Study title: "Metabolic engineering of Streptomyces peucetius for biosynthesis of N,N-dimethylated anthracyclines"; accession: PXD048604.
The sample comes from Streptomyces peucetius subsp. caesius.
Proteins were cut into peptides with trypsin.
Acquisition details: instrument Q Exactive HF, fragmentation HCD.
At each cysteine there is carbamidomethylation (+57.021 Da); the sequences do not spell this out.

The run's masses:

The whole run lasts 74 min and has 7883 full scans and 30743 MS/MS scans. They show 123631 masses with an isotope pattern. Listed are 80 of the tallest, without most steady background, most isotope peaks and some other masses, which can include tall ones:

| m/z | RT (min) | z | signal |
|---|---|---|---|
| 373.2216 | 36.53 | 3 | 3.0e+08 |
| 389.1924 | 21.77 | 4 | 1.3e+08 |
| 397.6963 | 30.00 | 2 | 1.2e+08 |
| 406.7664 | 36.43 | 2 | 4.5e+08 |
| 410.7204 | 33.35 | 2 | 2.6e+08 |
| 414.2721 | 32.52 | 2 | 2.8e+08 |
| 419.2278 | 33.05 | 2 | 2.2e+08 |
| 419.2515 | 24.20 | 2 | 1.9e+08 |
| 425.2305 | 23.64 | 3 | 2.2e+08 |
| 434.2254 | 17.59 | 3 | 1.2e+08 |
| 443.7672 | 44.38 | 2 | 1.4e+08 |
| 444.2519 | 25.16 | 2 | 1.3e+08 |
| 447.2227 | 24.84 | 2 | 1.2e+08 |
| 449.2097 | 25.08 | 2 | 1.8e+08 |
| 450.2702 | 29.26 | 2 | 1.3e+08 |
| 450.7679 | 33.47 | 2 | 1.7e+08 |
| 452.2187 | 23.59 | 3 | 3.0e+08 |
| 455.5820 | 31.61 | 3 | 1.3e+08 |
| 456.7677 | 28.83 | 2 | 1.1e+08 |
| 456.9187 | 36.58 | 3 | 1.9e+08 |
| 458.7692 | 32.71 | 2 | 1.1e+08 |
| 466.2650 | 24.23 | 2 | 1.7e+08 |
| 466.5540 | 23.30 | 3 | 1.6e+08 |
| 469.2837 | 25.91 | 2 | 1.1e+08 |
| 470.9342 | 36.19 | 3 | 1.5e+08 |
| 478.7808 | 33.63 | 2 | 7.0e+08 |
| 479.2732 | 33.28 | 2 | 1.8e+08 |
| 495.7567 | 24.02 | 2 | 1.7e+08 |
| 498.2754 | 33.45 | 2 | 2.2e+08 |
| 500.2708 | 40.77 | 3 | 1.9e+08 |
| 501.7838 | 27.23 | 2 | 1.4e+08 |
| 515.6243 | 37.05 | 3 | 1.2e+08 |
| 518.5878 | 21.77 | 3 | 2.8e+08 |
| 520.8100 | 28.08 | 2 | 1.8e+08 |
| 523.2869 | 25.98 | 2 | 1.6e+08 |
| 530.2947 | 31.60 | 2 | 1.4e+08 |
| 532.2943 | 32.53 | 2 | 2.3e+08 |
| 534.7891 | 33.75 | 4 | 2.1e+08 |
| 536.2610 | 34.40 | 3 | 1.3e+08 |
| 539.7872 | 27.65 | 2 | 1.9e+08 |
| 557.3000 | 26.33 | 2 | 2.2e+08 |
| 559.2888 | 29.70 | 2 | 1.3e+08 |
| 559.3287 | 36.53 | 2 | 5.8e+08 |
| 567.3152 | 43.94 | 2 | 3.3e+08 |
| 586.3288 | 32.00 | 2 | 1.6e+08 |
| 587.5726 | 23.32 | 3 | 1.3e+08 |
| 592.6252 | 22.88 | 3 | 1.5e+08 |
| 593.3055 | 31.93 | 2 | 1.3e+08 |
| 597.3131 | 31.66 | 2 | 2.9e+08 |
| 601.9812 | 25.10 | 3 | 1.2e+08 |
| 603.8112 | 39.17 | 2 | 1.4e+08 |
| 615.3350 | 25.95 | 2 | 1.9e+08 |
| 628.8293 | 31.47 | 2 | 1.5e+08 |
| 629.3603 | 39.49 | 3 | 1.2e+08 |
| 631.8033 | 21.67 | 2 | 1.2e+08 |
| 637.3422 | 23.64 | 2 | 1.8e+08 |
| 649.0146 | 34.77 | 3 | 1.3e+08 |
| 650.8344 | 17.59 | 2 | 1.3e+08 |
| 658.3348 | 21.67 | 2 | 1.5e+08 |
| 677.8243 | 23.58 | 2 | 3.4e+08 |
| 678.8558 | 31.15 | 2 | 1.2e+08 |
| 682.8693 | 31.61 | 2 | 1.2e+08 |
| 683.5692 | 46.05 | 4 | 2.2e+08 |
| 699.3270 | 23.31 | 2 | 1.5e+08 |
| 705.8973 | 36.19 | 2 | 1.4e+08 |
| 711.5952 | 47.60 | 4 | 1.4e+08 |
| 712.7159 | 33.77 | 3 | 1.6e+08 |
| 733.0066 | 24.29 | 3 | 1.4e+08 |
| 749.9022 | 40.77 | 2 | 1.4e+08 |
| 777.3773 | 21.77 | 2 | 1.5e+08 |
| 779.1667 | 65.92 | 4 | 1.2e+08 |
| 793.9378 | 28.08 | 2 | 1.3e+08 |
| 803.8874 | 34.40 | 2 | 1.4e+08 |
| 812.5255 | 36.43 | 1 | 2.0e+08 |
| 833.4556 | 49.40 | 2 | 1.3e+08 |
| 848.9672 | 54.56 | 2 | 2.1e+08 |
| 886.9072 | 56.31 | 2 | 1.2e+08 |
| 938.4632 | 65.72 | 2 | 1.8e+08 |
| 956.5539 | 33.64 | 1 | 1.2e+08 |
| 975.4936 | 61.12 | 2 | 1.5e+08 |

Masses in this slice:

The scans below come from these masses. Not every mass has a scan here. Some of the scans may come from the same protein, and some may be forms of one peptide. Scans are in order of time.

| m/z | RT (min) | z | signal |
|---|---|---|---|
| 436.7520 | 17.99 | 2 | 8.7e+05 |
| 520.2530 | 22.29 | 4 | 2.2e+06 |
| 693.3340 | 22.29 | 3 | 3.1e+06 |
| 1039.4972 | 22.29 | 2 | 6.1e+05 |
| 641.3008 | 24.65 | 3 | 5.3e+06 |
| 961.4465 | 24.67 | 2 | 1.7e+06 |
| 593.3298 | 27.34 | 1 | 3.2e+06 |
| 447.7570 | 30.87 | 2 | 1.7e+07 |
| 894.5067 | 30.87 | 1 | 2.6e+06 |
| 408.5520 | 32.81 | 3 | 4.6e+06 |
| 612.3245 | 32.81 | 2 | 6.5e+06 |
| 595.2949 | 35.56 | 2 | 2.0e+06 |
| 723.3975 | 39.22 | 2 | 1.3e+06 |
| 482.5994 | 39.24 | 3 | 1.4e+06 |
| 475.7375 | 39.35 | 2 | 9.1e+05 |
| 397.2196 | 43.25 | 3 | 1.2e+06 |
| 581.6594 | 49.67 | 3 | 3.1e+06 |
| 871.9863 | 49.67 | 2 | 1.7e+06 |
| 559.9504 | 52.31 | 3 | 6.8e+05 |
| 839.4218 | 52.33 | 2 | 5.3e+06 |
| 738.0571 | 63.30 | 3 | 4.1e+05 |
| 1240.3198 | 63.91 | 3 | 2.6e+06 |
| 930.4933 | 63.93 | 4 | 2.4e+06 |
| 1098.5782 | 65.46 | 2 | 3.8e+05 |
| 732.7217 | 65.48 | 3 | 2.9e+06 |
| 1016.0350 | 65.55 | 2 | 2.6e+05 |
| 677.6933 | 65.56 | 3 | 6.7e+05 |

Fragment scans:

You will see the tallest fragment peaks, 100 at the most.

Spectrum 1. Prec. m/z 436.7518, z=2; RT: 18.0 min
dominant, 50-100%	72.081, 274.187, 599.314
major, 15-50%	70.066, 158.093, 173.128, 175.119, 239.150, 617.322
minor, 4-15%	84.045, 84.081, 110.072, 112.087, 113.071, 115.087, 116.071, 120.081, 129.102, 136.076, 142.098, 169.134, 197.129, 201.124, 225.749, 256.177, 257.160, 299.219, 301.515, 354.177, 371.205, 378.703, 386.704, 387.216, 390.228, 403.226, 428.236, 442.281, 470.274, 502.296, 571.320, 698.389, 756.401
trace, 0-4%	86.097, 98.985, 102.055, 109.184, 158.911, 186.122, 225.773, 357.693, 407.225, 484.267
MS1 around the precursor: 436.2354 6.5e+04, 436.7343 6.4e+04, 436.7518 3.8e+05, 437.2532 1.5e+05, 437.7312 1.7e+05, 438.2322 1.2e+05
Interpretation: VRDVEVR
Posterior probability: 0.99
Protein: DsbA family protein (OGH68_11995, A0ABY6I830)
Peaks accounted for: 72.08 [V immonium], 84.05 [E-H2O immonium], 102.06 [E immonium], 112.09 [R-NH3 immonium], 158.09 [y1-NH3], 175.12 [y1], 239.15 [b2-NH3], 256.18 [b2], 257.16 [y2-NH3], 274.19 [y2], 354.18 [b3-NH3], 371.21 [b3], 378.70 [y6-NH3^2], 387.22 [y6^2], 403.23 [y3], 428.24 [p-NH3^2], 442.28 [a4], 470.27 [b4], 502.30 [y4], 571.32 [a5], 599.31 [b5], 617.32 [y5], 698.39 [b6], 756.40 [y6-NH3]

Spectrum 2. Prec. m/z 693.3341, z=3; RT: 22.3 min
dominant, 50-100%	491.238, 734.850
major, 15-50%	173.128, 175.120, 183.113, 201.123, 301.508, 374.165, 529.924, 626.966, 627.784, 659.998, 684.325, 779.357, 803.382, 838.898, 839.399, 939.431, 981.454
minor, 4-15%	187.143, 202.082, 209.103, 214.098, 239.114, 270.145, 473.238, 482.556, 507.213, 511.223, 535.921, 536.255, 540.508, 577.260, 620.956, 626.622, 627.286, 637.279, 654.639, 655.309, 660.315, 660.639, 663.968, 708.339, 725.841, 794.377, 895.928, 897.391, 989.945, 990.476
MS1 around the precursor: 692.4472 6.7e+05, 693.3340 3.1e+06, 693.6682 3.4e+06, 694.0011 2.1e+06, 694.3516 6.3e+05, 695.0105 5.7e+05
Interpretation: VTSNAHTLTGDGQAACYRR
Posterior probability: 0.99
Protein: Succinate dehydrogenase flavoprotein subunit (sdhA, A0ABY6ICP4)
Peaks accounted for: 173.13 [a2], 175.12 [y1], 183.11 [b2-H2O], 201.12 [b2], 202.08 [int SN], 209.10 [int AH], 239.11 [int HT], 270.15 [b3-H2O], 374.17 [int TSNA], 473.24 [b5], 491.24 [y8^2], 577.26 [y10^2], 626.62 [y17^3], 627.78 [y11^2], 637.28 [y4-NH3], 684.33 [y12^2], 725.84 [y13-H2O^2], 734.85 [y13^2], 779.36 [y6-NH3], 794.38 [y14-H2O^2], 803.38 [y14^2], 838.90 [y15^2], 839.40 [y15^2 13C], 895.93 [y16^2], 939.43 [y17^2], 981.45 [y8], 989.95 [y18^2]

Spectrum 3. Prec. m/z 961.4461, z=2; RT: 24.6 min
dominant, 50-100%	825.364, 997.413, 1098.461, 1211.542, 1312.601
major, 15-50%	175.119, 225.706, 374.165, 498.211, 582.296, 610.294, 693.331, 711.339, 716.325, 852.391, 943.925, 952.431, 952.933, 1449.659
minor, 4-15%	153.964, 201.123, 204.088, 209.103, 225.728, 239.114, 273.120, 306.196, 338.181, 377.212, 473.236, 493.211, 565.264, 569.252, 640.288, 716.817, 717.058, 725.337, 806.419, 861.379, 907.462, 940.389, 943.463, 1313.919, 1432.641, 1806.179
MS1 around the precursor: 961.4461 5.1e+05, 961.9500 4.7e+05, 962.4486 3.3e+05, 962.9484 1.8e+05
Relative to scan 2, the neutral mass is about 156.10 Da lighter. Recurring here: scan 2's b2, b5 and y1. Moved by the same mass, divided by the ion's charge: that scan's y8 to 825.36 (y7 here), y14^2 to 725.34 (y13^2 here), y17^2 to 861.38 (y16^2 here).
Interpretation: VTSNAHTLTGDGQAACYR
Posterior probability: 0.99
Protein: Succinate dehydrogenase flavoprotein subunit (sdhA, A0ABY6ICP4)
Peaks accounted for: 175.12 [y1], 201.12 [b2], 209.10 [int AH], 239.11 [int HT], 273.12 [int SNA], 338.18 [y2], 374.17 [int TSNA], 473.24 [b5], 498.21 [y3], 569.25 [y4], 582.30 [a6], 610.29 [b6], 640.29 [y5], 693.33 [b7-H2O], 711.34 [b7], 716.33 [y13-H2O^2], 716.82 [y13-NH3^2], 725.34 [y13^2], 806.42 [b8-H2O], 825.36 [y7], 852.39 [y16-H2O^2], 861.38 [y16^2], 907.46 [b9-H2O], 940.39 [y8], 952.43 [p-H2O^2], 952.93 [p-NH3^2], 997.41 [y9], 1098.46 [y10], 1211.54 [y11], 1312.60 [y12], 1432.64 [y13-NH3], 1449.66 [y13]

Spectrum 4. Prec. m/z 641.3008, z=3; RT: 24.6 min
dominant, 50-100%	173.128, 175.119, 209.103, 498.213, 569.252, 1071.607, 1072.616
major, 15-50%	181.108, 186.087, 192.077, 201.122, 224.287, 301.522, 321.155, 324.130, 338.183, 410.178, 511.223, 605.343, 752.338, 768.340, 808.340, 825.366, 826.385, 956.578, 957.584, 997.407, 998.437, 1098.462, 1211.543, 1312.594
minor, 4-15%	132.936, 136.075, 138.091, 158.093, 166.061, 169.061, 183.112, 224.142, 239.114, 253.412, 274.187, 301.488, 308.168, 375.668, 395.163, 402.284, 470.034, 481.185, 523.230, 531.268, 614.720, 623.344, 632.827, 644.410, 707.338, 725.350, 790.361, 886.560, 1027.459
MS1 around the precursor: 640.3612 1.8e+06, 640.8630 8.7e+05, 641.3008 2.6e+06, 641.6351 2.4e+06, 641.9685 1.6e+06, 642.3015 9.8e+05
Same neutral mass as scan 3, at another charge and at about the same time. Shared peaks include scan 3's y2, y3, y4, y7, y9, y10, y11 and y12.
Interpretation: VTSNAHTLTGDGQAACYR
Posterior probability: 0.99
Protein: Succinate dehydrogenase flavoprotein subunit (sdhA, A0ABY6ICP4)
Peaks accounted for: 136.08 [Y immonium], 158.09 [y1-NH3], 173.13 [a2], 175.12 [y1], 183.11 [b2-H2O], 186.09 [int NA], 201.12 [b2], 239.11 [int HT], 321.16 [y2-NH3], 338.18 [y2], 410.18 [int SNAH], 481.19 [y3-NH3], 498.21 [y3], 569.25 [y4], 752.34 [y14-NH3^2], 768.34 [y6], 808.34 [y7-NH3], 825.37 [y7], 997.41 [y9], 1098.46 [y10], 1211.54 [y11], 1312.59 [y12]
Probably co-isolated: AHDAQLIEKVR, 2+, precursor 640.36. Ions: 209.10 [b2], 274.19 [y2], 324.13 [b3], 402.28 [y3], 644.41 [y5], 1071.61 [y9]

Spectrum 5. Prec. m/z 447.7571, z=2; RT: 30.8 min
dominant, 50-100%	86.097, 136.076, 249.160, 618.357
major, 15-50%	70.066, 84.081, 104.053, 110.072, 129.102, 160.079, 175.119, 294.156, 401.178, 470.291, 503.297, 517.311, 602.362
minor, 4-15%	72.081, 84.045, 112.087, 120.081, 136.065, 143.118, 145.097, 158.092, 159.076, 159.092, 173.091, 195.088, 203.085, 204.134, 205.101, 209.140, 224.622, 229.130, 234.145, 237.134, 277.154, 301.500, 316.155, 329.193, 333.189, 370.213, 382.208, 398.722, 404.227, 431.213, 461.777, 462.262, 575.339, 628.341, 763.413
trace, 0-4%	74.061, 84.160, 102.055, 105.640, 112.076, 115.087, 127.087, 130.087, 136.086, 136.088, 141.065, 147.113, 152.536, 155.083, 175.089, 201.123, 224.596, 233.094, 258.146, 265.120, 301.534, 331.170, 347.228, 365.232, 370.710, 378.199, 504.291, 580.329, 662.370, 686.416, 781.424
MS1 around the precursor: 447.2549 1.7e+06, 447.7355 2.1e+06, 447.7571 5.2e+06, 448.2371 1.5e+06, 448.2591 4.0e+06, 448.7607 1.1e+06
Interpretation: LYTALGTR
Posterior probability: 0.95
Protein: DsbA family protein (OGH68_11995, A0ABY6I830)
Peaks accounted for: 74.06 [T immonium], 86.10 [L/I immonium], 112.09 [R-NH3 immonium], 136.08 [Y immonium], 141.07 [int GT-H2O], 145.10 [int TA-CO], 155.08 [int TA-H2O], 158.09 [y1-NH3], 159.08 [int GT], 173.09 [int TA], 175.12 [y1], 249.16 [a2], 265.12 [int YT], 277.15 [b2], 333.19 [y3], 378.20 [b3], 382.21 [y7-H2O^2], 517.31 [y5], 618.36 [y6], 763.41 [y7-H2O], 781.42 [y7]

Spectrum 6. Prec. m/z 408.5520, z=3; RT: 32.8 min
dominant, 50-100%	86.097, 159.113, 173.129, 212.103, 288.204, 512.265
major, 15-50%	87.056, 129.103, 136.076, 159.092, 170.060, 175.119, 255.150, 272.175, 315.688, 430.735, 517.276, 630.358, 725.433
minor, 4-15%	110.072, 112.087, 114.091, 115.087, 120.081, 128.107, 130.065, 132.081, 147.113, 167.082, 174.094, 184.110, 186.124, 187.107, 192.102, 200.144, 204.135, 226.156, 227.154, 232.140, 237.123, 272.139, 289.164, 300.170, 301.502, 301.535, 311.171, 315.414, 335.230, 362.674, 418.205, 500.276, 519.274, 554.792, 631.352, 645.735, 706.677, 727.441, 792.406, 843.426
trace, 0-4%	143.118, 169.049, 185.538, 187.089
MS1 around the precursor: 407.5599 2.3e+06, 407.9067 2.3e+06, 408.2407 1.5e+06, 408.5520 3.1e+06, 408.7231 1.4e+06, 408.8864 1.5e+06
Interpretation: SIYTEIREGR
Posterior probability: 0.99
Protein: Succinate dehydrogenase flavoprotein subunit (sdhA, A0ABY6ICP4)
Peaks accounted for: 86.10 [L/I immonium], 112.09 [R-NH3 immonium], 136.08 [Y immonium], 173.13 [a2], 175.12 [y1], 232.14 [y2], 315.69 [y5^2], 430.74 [y7^2], 512.27 [y8^2], 843.43 [y7-NH3]

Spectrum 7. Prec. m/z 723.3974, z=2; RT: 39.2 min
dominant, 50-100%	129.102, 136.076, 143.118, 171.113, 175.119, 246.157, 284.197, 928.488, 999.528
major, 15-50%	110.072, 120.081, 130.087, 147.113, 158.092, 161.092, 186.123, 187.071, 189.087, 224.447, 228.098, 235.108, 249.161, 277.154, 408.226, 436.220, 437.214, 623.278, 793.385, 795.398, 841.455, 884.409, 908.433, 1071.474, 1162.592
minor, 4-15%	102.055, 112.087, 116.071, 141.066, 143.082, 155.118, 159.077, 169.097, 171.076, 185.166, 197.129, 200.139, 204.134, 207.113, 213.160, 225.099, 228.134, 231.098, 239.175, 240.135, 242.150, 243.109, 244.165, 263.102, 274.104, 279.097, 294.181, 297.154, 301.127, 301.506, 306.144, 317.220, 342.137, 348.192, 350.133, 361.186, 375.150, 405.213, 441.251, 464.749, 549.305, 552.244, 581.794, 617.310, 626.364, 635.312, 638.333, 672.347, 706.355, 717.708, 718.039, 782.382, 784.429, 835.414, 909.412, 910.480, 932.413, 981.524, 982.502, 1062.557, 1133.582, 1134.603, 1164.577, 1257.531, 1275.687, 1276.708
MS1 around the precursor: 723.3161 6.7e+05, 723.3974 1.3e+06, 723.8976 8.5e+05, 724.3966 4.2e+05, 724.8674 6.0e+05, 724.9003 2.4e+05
Interpretation: AVIYASGGTGKFFK
Posterior probability: 0.99
Protein: Succinate dehydrogenase flavoprotein subunit (sdhA, A0ABY6ICP4)
Peaks accounted for: 120.08 [F immonium], 129.10 [y1-H2O], 130.09 [y1-NH3], 136.08 [Y immonium], 143.12 [a2], 147.11 [y1], 171.11 [b2], 277.15 [y2-NH3], 284.20 [b3], 294.18 [y2], 348.19 [int IYA], 441.25 [y3], 464.75 [y9^2], 581.79 [y11^2], 626.36 [y5], 638.33 [y12^2], 784.43 [y7], 841.46 [y8], 910.48 [y9-H2O], 928.49 [y9], 981.52 [y10-H2O], 982.50 [y10-NH3], 999.53 [y10], 1134.60 [b12-H2O], 1162.59 [y11], 1275.69 [y12]

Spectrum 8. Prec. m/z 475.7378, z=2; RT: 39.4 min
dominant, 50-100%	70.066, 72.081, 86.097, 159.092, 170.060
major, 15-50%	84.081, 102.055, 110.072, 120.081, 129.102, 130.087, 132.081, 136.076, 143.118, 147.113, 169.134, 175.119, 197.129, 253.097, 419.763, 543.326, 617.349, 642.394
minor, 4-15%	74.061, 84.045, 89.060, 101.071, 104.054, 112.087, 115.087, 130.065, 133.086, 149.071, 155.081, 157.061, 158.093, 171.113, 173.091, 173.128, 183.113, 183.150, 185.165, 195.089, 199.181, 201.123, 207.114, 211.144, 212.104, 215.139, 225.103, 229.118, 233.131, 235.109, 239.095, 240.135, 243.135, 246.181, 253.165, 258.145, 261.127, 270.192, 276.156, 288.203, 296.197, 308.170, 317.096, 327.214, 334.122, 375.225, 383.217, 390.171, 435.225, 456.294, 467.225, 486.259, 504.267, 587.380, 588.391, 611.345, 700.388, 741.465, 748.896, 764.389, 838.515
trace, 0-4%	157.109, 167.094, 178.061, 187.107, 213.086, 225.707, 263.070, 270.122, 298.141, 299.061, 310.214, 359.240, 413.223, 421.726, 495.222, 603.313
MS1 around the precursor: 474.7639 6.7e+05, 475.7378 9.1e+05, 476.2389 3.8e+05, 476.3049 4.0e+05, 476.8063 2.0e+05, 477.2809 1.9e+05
Interpretation: WM(ox)LEVEK
Posterior probability: 0.99
Protein: DsbA family protein (OGH68_11995, A0ABY6I830)
Peaks accounted for: 72.08 [V immonium], 84.05 [E-H2O immonium], 84.08 [K-NH3 immonium], 86.10 [L/I immonium], 102.06 [E immonium], 104.05 [M immonium], 129.10 [y1-H2O], 130.09 [y1-NH3], 147.11 [y1], 159.09 [W immonium], 258.15 [y2-H2O], 270.12 [b2-CH4SO], 276.16 [y2], 334.12 [b2], 375.23 [y3], 390.17 [int M(ox)LE], 467.23 [p-NH3^2], 486.26 [y4-H2O], 504.27 [y4], 617.35 [y5], 700.39 [y6-CH4SO], 764.39 [y6]

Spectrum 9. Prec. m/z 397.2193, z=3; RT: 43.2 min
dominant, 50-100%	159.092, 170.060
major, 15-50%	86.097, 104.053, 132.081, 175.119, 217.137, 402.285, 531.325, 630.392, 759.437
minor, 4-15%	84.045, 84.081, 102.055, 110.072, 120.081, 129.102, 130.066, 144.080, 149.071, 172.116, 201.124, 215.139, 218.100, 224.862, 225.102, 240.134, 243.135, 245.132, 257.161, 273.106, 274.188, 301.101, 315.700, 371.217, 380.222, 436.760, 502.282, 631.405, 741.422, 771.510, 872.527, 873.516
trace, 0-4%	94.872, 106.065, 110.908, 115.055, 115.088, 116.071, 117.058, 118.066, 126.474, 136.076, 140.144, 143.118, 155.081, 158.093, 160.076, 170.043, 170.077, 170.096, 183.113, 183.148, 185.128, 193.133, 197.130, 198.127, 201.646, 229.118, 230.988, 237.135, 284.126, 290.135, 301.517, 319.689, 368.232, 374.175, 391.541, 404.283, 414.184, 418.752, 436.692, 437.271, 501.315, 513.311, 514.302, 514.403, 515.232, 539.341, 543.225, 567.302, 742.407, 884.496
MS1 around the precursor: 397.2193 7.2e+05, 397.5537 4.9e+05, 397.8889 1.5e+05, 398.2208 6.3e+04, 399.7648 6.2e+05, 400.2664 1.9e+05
Interpretation: WMLEVEKVR
Posterior probability: 0.99
Protein: DsbA family protein (OGH68_11995, A0ABY6I830)
Peaks accounted for: 84.05 [E-H2O immonium], 84.08 [K-NH3 immonium], 86.10 [L/I immonium], 102.06 [E immonium], 104.05 [M immonium], 158.09 [y1-NH3], 159.09 [W immonium], 175.12 [y1], 193.13 [y3-NH3^2], 201.12 [int EV-CO], 201.65 [y3^2], 215.14 [int LE-CO], 217.14 [int ML-CO], 229.12 [int EV], 243.14 [int LE], 245.13 [int ML], 257.16 [y2-NH3], 274.19 [y2], 290.14 [a2], 315.70 [y5^2], 371.22 [y6-H2O^2], 374.18 [int MLE], 380.22 [y6^2], 391.54 [p-NH3^3], 402.29 [y3], 436.76 [y7^2], 502.28 [y8^2], 513.31 [y4-H2O], 514.30 [y4-NH3], 531.33 [y4], 630.39 [y5], 741.42 [y6-H2O], 742.41 [y6-NH3], 759.44 [y6], 872.53 [y7]

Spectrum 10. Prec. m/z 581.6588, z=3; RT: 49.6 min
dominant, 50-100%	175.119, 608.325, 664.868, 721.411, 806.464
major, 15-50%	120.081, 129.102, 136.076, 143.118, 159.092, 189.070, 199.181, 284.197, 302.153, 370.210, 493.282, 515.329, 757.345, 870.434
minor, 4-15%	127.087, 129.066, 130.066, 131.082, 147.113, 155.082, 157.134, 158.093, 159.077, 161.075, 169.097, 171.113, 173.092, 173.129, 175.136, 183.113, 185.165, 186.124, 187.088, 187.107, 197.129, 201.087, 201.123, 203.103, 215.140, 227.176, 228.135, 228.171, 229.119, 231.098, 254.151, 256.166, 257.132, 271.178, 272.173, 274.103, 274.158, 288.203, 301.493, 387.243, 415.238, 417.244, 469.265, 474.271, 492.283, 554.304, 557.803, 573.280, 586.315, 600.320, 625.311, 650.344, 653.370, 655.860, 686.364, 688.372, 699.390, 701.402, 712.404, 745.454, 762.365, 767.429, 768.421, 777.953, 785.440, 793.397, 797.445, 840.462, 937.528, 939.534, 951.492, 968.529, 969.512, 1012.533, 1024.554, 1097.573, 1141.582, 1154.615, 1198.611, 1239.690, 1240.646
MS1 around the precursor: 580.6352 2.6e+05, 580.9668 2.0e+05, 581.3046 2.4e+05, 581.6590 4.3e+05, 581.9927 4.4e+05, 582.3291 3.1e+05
Interpretation: MGILLTEGARGEGGILR
Posterior probability: 0.99
Protein: Succinate dehydrogenase flavoprotein subunit (sdhA, A0ABY6ICP4)
Peaks accounted for: 129.07 [int GA], 143.12 [int GI-CO], 158.09 [y1-NH3], 161.08 [a2], 171.11 [int GI], 175.12 [y1], 189.07 [b2], 197.13 [int LT-H2O], 199.18 [int IL-CO], 203.10 [int TE-CO], 215.14 [int LT], 227.18 [int IL], 228.14 [int GGI], 231.10 [int TE], 271.18 [y2-NH3], 274.16 [a3], 284.20 [int GIL], 288.20 [y2], 302.15 [b3], 387.24 [a4], 415.24 [b4], 493.28 [y10^2], 515.33 [y5], 557.80 [y11^2], 608.33 [y12^2], 655.86 [y13-H2O^2], 664.87 [y13^2], 712.40 [y14-H2O^2], 721.41 [y14^2], 777.95 [y15^2], 806.46 [y16^2], 840.46 [y8-NH3], 968.53 [y10-NH3], 1024.55 [b10-H2O], 1097.57 [y11-NH3], 1198.61 [y12-NH3]

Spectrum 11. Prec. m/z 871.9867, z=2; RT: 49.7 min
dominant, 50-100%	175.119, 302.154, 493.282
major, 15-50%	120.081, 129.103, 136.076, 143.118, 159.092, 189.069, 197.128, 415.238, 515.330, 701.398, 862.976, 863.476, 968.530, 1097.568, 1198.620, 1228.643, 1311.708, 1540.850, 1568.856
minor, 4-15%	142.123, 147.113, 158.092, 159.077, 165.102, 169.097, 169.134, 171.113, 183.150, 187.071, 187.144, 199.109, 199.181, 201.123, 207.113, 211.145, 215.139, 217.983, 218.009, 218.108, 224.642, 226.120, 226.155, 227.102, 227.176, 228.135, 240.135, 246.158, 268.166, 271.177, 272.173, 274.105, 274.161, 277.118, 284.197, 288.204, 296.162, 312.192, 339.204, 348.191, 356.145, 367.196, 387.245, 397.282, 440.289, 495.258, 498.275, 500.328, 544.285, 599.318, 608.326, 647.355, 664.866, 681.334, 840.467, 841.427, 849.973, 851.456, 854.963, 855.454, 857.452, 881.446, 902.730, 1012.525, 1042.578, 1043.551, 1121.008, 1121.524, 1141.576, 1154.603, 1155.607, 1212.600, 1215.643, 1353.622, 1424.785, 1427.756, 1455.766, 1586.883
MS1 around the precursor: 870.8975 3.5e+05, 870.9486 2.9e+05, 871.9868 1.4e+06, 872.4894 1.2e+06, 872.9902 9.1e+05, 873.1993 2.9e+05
Same neutral mass as scan 10, at another charge and at about the same time. Shared peaks include that scan's b3, b4, y1, y2, y5, y10^2, y12^2 and y13^2.
Interpretation: MGILLTEGARGEGGILR
Posterior probability: 0.99
Protein: Succinate dehydrogenase flavoprotein subunit (sdhA, A0ABY6ICP4)
Peaks accounted for: 143.12 [int GI-CO], 158.09 [y1-NH3], 159.08 [int EG-CO], 171.11 [int GI], 175.12 [y1], 187.07 [int EG], 187.14 [int LT-CO], 189.07 [b2], 197.13 [int LT-H2O], 199.18 [int IL-CO], 215.14 [int LT], 227.18 [int IL], 228.14 [int GGI], 271.18 [y2-NH3], 274.16 [a3], 284.20 [int GIL], 288.20 [y2], 302.15 [b3], 387.25 [a4], 397.28 [int GILL], 415.24 [b4], 493.28 [y10^2], 515.33 [y5], 599.32 [y12-H2O^2], 608.33 [y12^2], 664.87 [y13^2], 701.40 [y7], 840.47 [y8-NH3], 862.98 [p-H2O^2], 863.48 [p-NH3^2], 968.53 [y10-NH3], 1042.58 [b10], 1097.57 [y11-NH3], 1198.62 [y12-NH3], 1215.64 [y12], 1228.64 [b12], 1311.71 [y13-NH3], 1424.79 [y14-NH3], 1455.77 [b15], 1540.85 [a16], 1568.86 [b16]

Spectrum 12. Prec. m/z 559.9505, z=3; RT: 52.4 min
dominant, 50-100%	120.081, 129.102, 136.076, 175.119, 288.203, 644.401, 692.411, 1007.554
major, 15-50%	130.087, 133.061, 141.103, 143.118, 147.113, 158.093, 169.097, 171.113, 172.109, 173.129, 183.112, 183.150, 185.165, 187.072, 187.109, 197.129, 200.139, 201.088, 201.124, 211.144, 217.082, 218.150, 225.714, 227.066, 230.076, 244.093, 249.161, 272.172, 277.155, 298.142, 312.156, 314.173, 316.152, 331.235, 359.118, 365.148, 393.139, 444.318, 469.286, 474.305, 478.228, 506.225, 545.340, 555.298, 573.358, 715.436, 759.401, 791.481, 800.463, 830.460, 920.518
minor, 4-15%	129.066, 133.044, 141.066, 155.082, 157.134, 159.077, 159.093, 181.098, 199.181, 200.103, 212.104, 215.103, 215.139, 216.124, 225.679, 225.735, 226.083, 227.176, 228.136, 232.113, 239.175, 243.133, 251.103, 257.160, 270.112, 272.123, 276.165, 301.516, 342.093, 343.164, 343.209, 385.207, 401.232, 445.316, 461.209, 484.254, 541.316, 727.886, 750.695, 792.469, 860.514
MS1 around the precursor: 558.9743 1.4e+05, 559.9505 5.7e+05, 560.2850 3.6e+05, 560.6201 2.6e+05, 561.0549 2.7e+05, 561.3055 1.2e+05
Interpretation: GGDYLVDQDAAEILAK
Posterior probability: 0.99
Protein: Succinate dehydrogenase flavoprotein subunit (sdhA, A0ABY6ICP4)
Peaks accounted for: 129.10 [y1-H2O], 130.09 [y1-NH3], 136.08 [Y immonium], 147.11 [y1], 200.14 [y2-H2O], 201.12 [y2-NH3], 218.15 [y2], 230.08 [b3], 272.12 [int AAE], 314.17 [int AEI], 331.24 [y3], 343.16 [int VDQ], 359.12 [int DQD], 365.15 [a4], 385.21 [int AAEI], 393.14 [b4], 444.32 [y4], 478.23 [a5], 506.23 [b5], 573.36 [y5], 644.40 [y6], 715.44 [y7], 830.46 [y8]
Probably co-isolated: ISEVFASLVR, 2+, precursor 560.82. Ions: 175.12 [y1], 474.31 [y4], 545.34 [y5], 692.41 [y6], 791.48 [y7], 920.52 [y8], 1007.55 [y9]

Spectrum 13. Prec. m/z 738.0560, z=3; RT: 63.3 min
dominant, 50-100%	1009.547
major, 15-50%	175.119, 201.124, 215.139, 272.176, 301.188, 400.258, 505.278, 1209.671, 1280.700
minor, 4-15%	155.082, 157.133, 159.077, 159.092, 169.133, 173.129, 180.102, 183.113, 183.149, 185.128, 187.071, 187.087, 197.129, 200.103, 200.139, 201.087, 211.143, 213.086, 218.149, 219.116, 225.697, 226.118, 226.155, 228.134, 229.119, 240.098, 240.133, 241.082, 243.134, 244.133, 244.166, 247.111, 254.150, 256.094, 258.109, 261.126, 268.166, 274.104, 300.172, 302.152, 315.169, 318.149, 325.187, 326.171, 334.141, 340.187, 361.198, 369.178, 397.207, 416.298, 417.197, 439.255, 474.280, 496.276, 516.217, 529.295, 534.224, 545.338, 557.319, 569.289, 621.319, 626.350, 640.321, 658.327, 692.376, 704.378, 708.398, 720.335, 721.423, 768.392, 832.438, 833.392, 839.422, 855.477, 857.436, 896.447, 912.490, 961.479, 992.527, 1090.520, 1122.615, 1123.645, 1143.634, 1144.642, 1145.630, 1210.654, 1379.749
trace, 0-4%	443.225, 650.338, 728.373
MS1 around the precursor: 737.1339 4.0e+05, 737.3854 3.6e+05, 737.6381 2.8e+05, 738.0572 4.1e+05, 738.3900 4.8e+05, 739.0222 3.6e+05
Interpretation: LWDGTLM(ox)VASIPGFYEIKR
Posterior probability: 0.99
Protein: DsbA family protein (OGH68_11995, A0ABY6I830)
Peaks accounted for: 159.09 [W immonium], 175.12 [y1], 200.14 [y3-NH3^2], 256.09 [int DGT-H2O], 268.17 [int IPG], 272.18 [a2], 274.10 [int DGT], 300.17 [b2], 302.15 [int PGF], 318.15 [int M(ox)VA], 416.30 [y3], 496.28 [y8-H2O^2], 505.28 [y8^2], 545.34 [y4], 708.40 [y5], 833.39 [b7], 855.48 [y6], 912.49 [y7], 992.53 [y8-NH3], 1009.55 [y8], 1090.52 [b10], 1122.62 [y9], 1209.67 [y10], 1280.70 [y11], 1379.75 [y12]

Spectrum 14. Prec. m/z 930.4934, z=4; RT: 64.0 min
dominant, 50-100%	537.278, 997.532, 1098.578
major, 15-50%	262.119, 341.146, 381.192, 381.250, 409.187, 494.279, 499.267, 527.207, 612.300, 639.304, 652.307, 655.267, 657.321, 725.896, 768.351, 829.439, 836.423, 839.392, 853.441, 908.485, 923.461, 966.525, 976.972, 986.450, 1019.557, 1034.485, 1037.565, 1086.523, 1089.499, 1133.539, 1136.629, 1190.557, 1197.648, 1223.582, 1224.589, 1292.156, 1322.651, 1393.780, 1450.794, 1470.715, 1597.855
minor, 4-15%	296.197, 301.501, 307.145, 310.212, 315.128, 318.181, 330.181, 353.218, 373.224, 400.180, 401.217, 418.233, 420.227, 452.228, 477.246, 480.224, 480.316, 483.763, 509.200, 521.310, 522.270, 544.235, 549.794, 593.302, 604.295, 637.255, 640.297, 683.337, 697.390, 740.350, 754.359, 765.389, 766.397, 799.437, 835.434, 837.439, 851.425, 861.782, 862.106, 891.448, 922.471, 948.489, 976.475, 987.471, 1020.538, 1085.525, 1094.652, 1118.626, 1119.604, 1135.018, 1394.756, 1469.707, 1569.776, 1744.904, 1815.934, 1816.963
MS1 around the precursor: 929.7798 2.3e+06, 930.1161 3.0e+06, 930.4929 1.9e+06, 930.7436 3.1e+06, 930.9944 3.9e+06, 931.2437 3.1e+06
Interpretation: VGQDVGTPVIAVPGADGEQIAFFGPVVTPAPKGEEAAK
Posterior probability: 0.90
Protein: DsbA family protein (OGH68_11995, A0ABY6I830)
Peaks accounted for: 296.20 [int PVV], 310.21 [int PVI], 315.13 [int GEQ], 341.15 [int PGAD], 353.22 [int GPVV], 381.25 [int PVIA], 400.18 [b4], 401.22 [int FGPV], 418.23 [y4], 480.32 [int PVIAV], 499.27 [y10^2], 527.21 [int PGADGE], 549.79 [y11^2], 604.30 [y6], 612.30 [int PKGEEA], 639.30 [b7-H2O], 640.30 [b7-NH3], 657.32 [b7], 697.39 [y14^2], 725.90 [y15^2], 754.36 [b8], 799.44 [y16^2], 829.44 [y8], 835.43 [b9-H2O], 836.42 [b9-NH3], 853.44 [b9], 861.78 [y26^3], 908.49 [y18^2], 966.53 [b10], 997.53 [y10], 1019.56 [b11-H2O], 1020.54 [b11-NH3], 1037.57 [b11], 1098.58 [y11], 1118.63 [b12-H2O], 1119.60 [b12-NH3], 1136.63 [b12], 1197.65 [y12], 1292.16 [y26^2], 1393.78 [y14], 1450.79 [y15], 1597.86 [y16], 1744.90 [y17], 1815.93 [y18]
Probably co-isolated: GFGFIAQDGGGPDVFVHYSAINASGFR, 3+, precursor 929.45. Ions: 262.12 [b3], 409.19 [b4], 522.27 [b5], 537.28 [y5], 922.47 [y9]

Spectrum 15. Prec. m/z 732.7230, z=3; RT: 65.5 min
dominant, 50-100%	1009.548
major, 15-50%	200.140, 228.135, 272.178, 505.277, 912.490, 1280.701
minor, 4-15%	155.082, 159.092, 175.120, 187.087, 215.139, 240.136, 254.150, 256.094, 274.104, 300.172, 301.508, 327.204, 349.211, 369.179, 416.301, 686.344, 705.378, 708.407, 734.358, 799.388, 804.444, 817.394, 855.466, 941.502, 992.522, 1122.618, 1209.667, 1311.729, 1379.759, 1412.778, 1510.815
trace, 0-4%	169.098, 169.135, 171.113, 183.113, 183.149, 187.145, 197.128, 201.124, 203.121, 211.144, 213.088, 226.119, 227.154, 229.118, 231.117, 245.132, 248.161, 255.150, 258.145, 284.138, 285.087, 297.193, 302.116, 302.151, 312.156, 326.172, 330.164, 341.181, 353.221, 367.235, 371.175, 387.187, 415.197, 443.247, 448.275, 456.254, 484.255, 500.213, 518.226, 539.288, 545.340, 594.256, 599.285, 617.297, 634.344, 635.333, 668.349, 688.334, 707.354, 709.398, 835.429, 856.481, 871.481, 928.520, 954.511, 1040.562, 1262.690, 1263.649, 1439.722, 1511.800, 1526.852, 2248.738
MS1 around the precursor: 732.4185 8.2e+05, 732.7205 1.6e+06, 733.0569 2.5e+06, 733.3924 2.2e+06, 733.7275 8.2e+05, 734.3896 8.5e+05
Against scan 13, this peptide measures about 16.00 Da lighter. The peaks in common include scan 13's y6, y7, y8, y8^2, y9, y10, y11 and y12. Moved by the same mass: that scan's b7 to 817.39.
Interpretation: LWDGTLMVASIPGFYEIKR
Posterior probability: 0.99
Protein: DsbA family protein (OGH68_11995, A0ABY6I830)
Peaks accounted for: 155.08 [int PG], 159.09 [W immonium], 171.11 [int VA], 175.12 [y1], 183.11 [int SI-H2O], 183.15 [int IP-CO], 187.15 [int TL-CO], 197.13 [int TL-H2O], 200.14 [y3-NH3^2], 201.12 [int SI], 203.12 [int MV-CO], 211.14 [int IP], 215.14 [int TL], 231.12 [int MV], 240.14 [int VAS-H2O], 245.13 [int LM], 256.09 [int DGT-H2O], 258.15 [int VAS], 272.18 [a2], 274.10 [int DGT], 300.17 [b2], 302.12 [int WD], 302.15 [int MVA], 387.19 [int DGTL], 415.20 [b3], 416.30 [y3], 505.28 [y8^2], 545.34 [y4], 594.26 [int PGFYE], 668.35 [b6-H2O], 686.34 [b6], 708.41 [y5], 799.39 [b7-H2O], 817.39 [b7], 855.47 [y6], 912.49 [y7], 992.52 [y8-NH3], 1009.55 [y8], 1122.62 [y9], 1209.67 [y10], 1262.69 [y11-H2O], 1280.70 [y11], 1379.76 [y12], 1510.82 [y13]

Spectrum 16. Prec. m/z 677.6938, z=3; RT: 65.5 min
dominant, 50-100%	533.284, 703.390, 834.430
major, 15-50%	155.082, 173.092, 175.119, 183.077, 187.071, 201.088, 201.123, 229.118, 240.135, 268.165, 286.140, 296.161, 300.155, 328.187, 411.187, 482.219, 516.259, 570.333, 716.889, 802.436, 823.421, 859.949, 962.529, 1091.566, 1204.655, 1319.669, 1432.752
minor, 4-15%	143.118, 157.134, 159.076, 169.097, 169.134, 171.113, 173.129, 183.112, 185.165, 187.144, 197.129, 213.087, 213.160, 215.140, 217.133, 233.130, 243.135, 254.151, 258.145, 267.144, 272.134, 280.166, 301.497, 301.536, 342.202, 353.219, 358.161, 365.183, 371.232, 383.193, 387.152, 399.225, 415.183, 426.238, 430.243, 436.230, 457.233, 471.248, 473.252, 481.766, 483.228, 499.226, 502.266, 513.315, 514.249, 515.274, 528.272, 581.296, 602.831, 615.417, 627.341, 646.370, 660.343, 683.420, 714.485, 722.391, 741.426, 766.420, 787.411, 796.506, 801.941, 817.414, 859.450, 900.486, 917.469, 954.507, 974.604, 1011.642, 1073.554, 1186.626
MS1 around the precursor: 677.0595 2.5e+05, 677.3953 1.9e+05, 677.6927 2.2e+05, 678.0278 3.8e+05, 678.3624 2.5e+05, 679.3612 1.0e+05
Interpretation: EAIDAVLDLEKMGLPFNR
Posterior probability: 0.99
Protein: Succinate dehydrogenase flavoprotein subunit (sdhA, A0ABY6ICP4)
Peaks accounted for: 143.12 [int AV-CO], 159.08 [int DA-CO], 171.11 [int AV], 173.09 [a2], 175.12 [y1], 183.08 [b2-H2O], 185.17 [int VL-CO], 187.07 [int DA], 201.09 [b2], 201.12 [int ID-CO], 213.16 [int VL], 215.14 [int LE-CO], 229.12 [int ID], 240.14 [int EK-H2O], 243.14 [int LE], 258.15 [int EK], 267.14 [y4^2], 268.17 [int GLP], 272.13 [y2-NH3], 286.14 [int DAV], 296.16 [b3-H2O], 300.16 [int AID], 328.19 [int VLD], 342.20 [int LDL], 353.22 [int LEK-H2O], 358.16 [int DLE], 371.23 [int LEK], 399.23 [int IDAV], 411.19 [b4-H2O], 436.23 [y3], 471.25 [int LDLE], 473.25 [y8-NH3^2], 481.77 [y8^2], 482.22 [b5-H2O], 515.27 [y4-H2O], 516.26 [y4-NH3], 533.28 [y4], 581.30 [b6-H2O], 602.83 [y10^2], 646.37 [y5], 660.34 [y11^2], 703.39 [y6], 716.89 [y12^2], 766.42 [y13^2], 801.94 [y14^2], 802.44 [y14^2 13C], 817.41 [y7-NH3], 834.43 [y7], 859.45 [y15^2], 859.95 [y15^2 13C], 962.53 [y8], 1073.55 [y9-H2O], 1091.57 [y9], 1186.63 [y10-H2O], 1204.66 [y10], 1319.67 [y11], 1432.75 [y12]

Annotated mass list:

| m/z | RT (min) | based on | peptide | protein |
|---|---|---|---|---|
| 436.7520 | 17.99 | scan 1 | VRDVEVR | DsbA family protein (A0ABY6I830) |
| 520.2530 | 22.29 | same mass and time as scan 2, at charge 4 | VTSNAHTLTGDGQAACYRR | sdhA |
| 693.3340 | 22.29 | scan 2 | VTSNAHTLTGDGQAACYRR | sdhA |
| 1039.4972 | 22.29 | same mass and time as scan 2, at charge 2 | VTSNAHTLTGDGQAACYRR | sdhA |
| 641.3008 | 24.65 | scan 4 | VTSNAHTLTGDGQAACYR | sdhA |
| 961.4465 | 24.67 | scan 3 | VTSNAHTLTGDGQAACYR | sdhA |
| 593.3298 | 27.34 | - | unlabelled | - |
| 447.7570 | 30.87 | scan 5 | LYTALGTR | DsbA family protein (A0ABY6I830) |
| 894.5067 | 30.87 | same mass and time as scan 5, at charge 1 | LYTALGTR | DsbA family protein (A0ABY6I830) |
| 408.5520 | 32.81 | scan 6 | SIYTEIREGR | sdhA |
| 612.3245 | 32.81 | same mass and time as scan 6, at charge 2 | SIYTEIREGR | sdhA |
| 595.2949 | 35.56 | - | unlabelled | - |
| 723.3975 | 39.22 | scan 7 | AVIYASGGTGKFFK | sdhA |
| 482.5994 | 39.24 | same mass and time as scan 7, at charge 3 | AVIYASGGTGKFFK | sdhA |
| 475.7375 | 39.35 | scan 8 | WM(ox)LEVEK | DsbA family protein (A0ABY6I830) |
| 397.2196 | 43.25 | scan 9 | WMLEVEKVR | DsbA family protein (A0ABY6I830) |
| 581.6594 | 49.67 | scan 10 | MGILLTEGARGEGGILR | sdhA |
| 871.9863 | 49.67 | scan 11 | MGILLTEGARGEGGILR | sdhA |
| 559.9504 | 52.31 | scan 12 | GGDYLVDQDAAEILAK | sdhA |
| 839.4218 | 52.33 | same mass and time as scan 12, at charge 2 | GGDYLVDQDAAEILAK | sdhA |
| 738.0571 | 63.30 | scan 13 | LWDGTLM(ox)VASIPGFYEIKR | DsbA family protein (A0ABY6I830) |
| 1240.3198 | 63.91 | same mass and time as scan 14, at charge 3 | VGQDVGTPVIAVPGADGEQIAFFGPVVTPAPKGEEAAK | DsbA family protein (A0ABY6I830) |
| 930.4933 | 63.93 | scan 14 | VGQDVGTPVIAVPGADGEQIAFFGPVVTPAPKGEEAAK | DsbA family protein (A0ABY6I830) |
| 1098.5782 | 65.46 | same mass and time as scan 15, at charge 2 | LWDGTLMVASIPGFYEIKR | DsbA family protein (A0ABY6I830) |
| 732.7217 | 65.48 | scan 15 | LWDGTLMVASIPGFYEIKR | DsbA family protein (A0ABY6I830) |
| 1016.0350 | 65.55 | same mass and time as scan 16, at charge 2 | EAIDAVLDLEKMGLPFNR | sdhA |
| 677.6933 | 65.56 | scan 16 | EAIDAVLDLEKMGLPFNR | sdhA |

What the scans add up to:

- Scans 1, 5, 8, 9, 13, 14 and 15: 6 peptides of DsbA family protein (OGH68_11995, A0ABY6I830). These scans cover residues 26-39, 90-97 and 147-203 of its 212 residues.
- Scans 2, 3, 4, 6, 7, 10, 11, 12 and 16: 7 peptides of Succinate dehydrogenase flavoprotein subunit (sdhA, A0ABY6ICP4). These scans cover residues 72-105, 197-229, 249-265 and 292-301 of its 584 residues.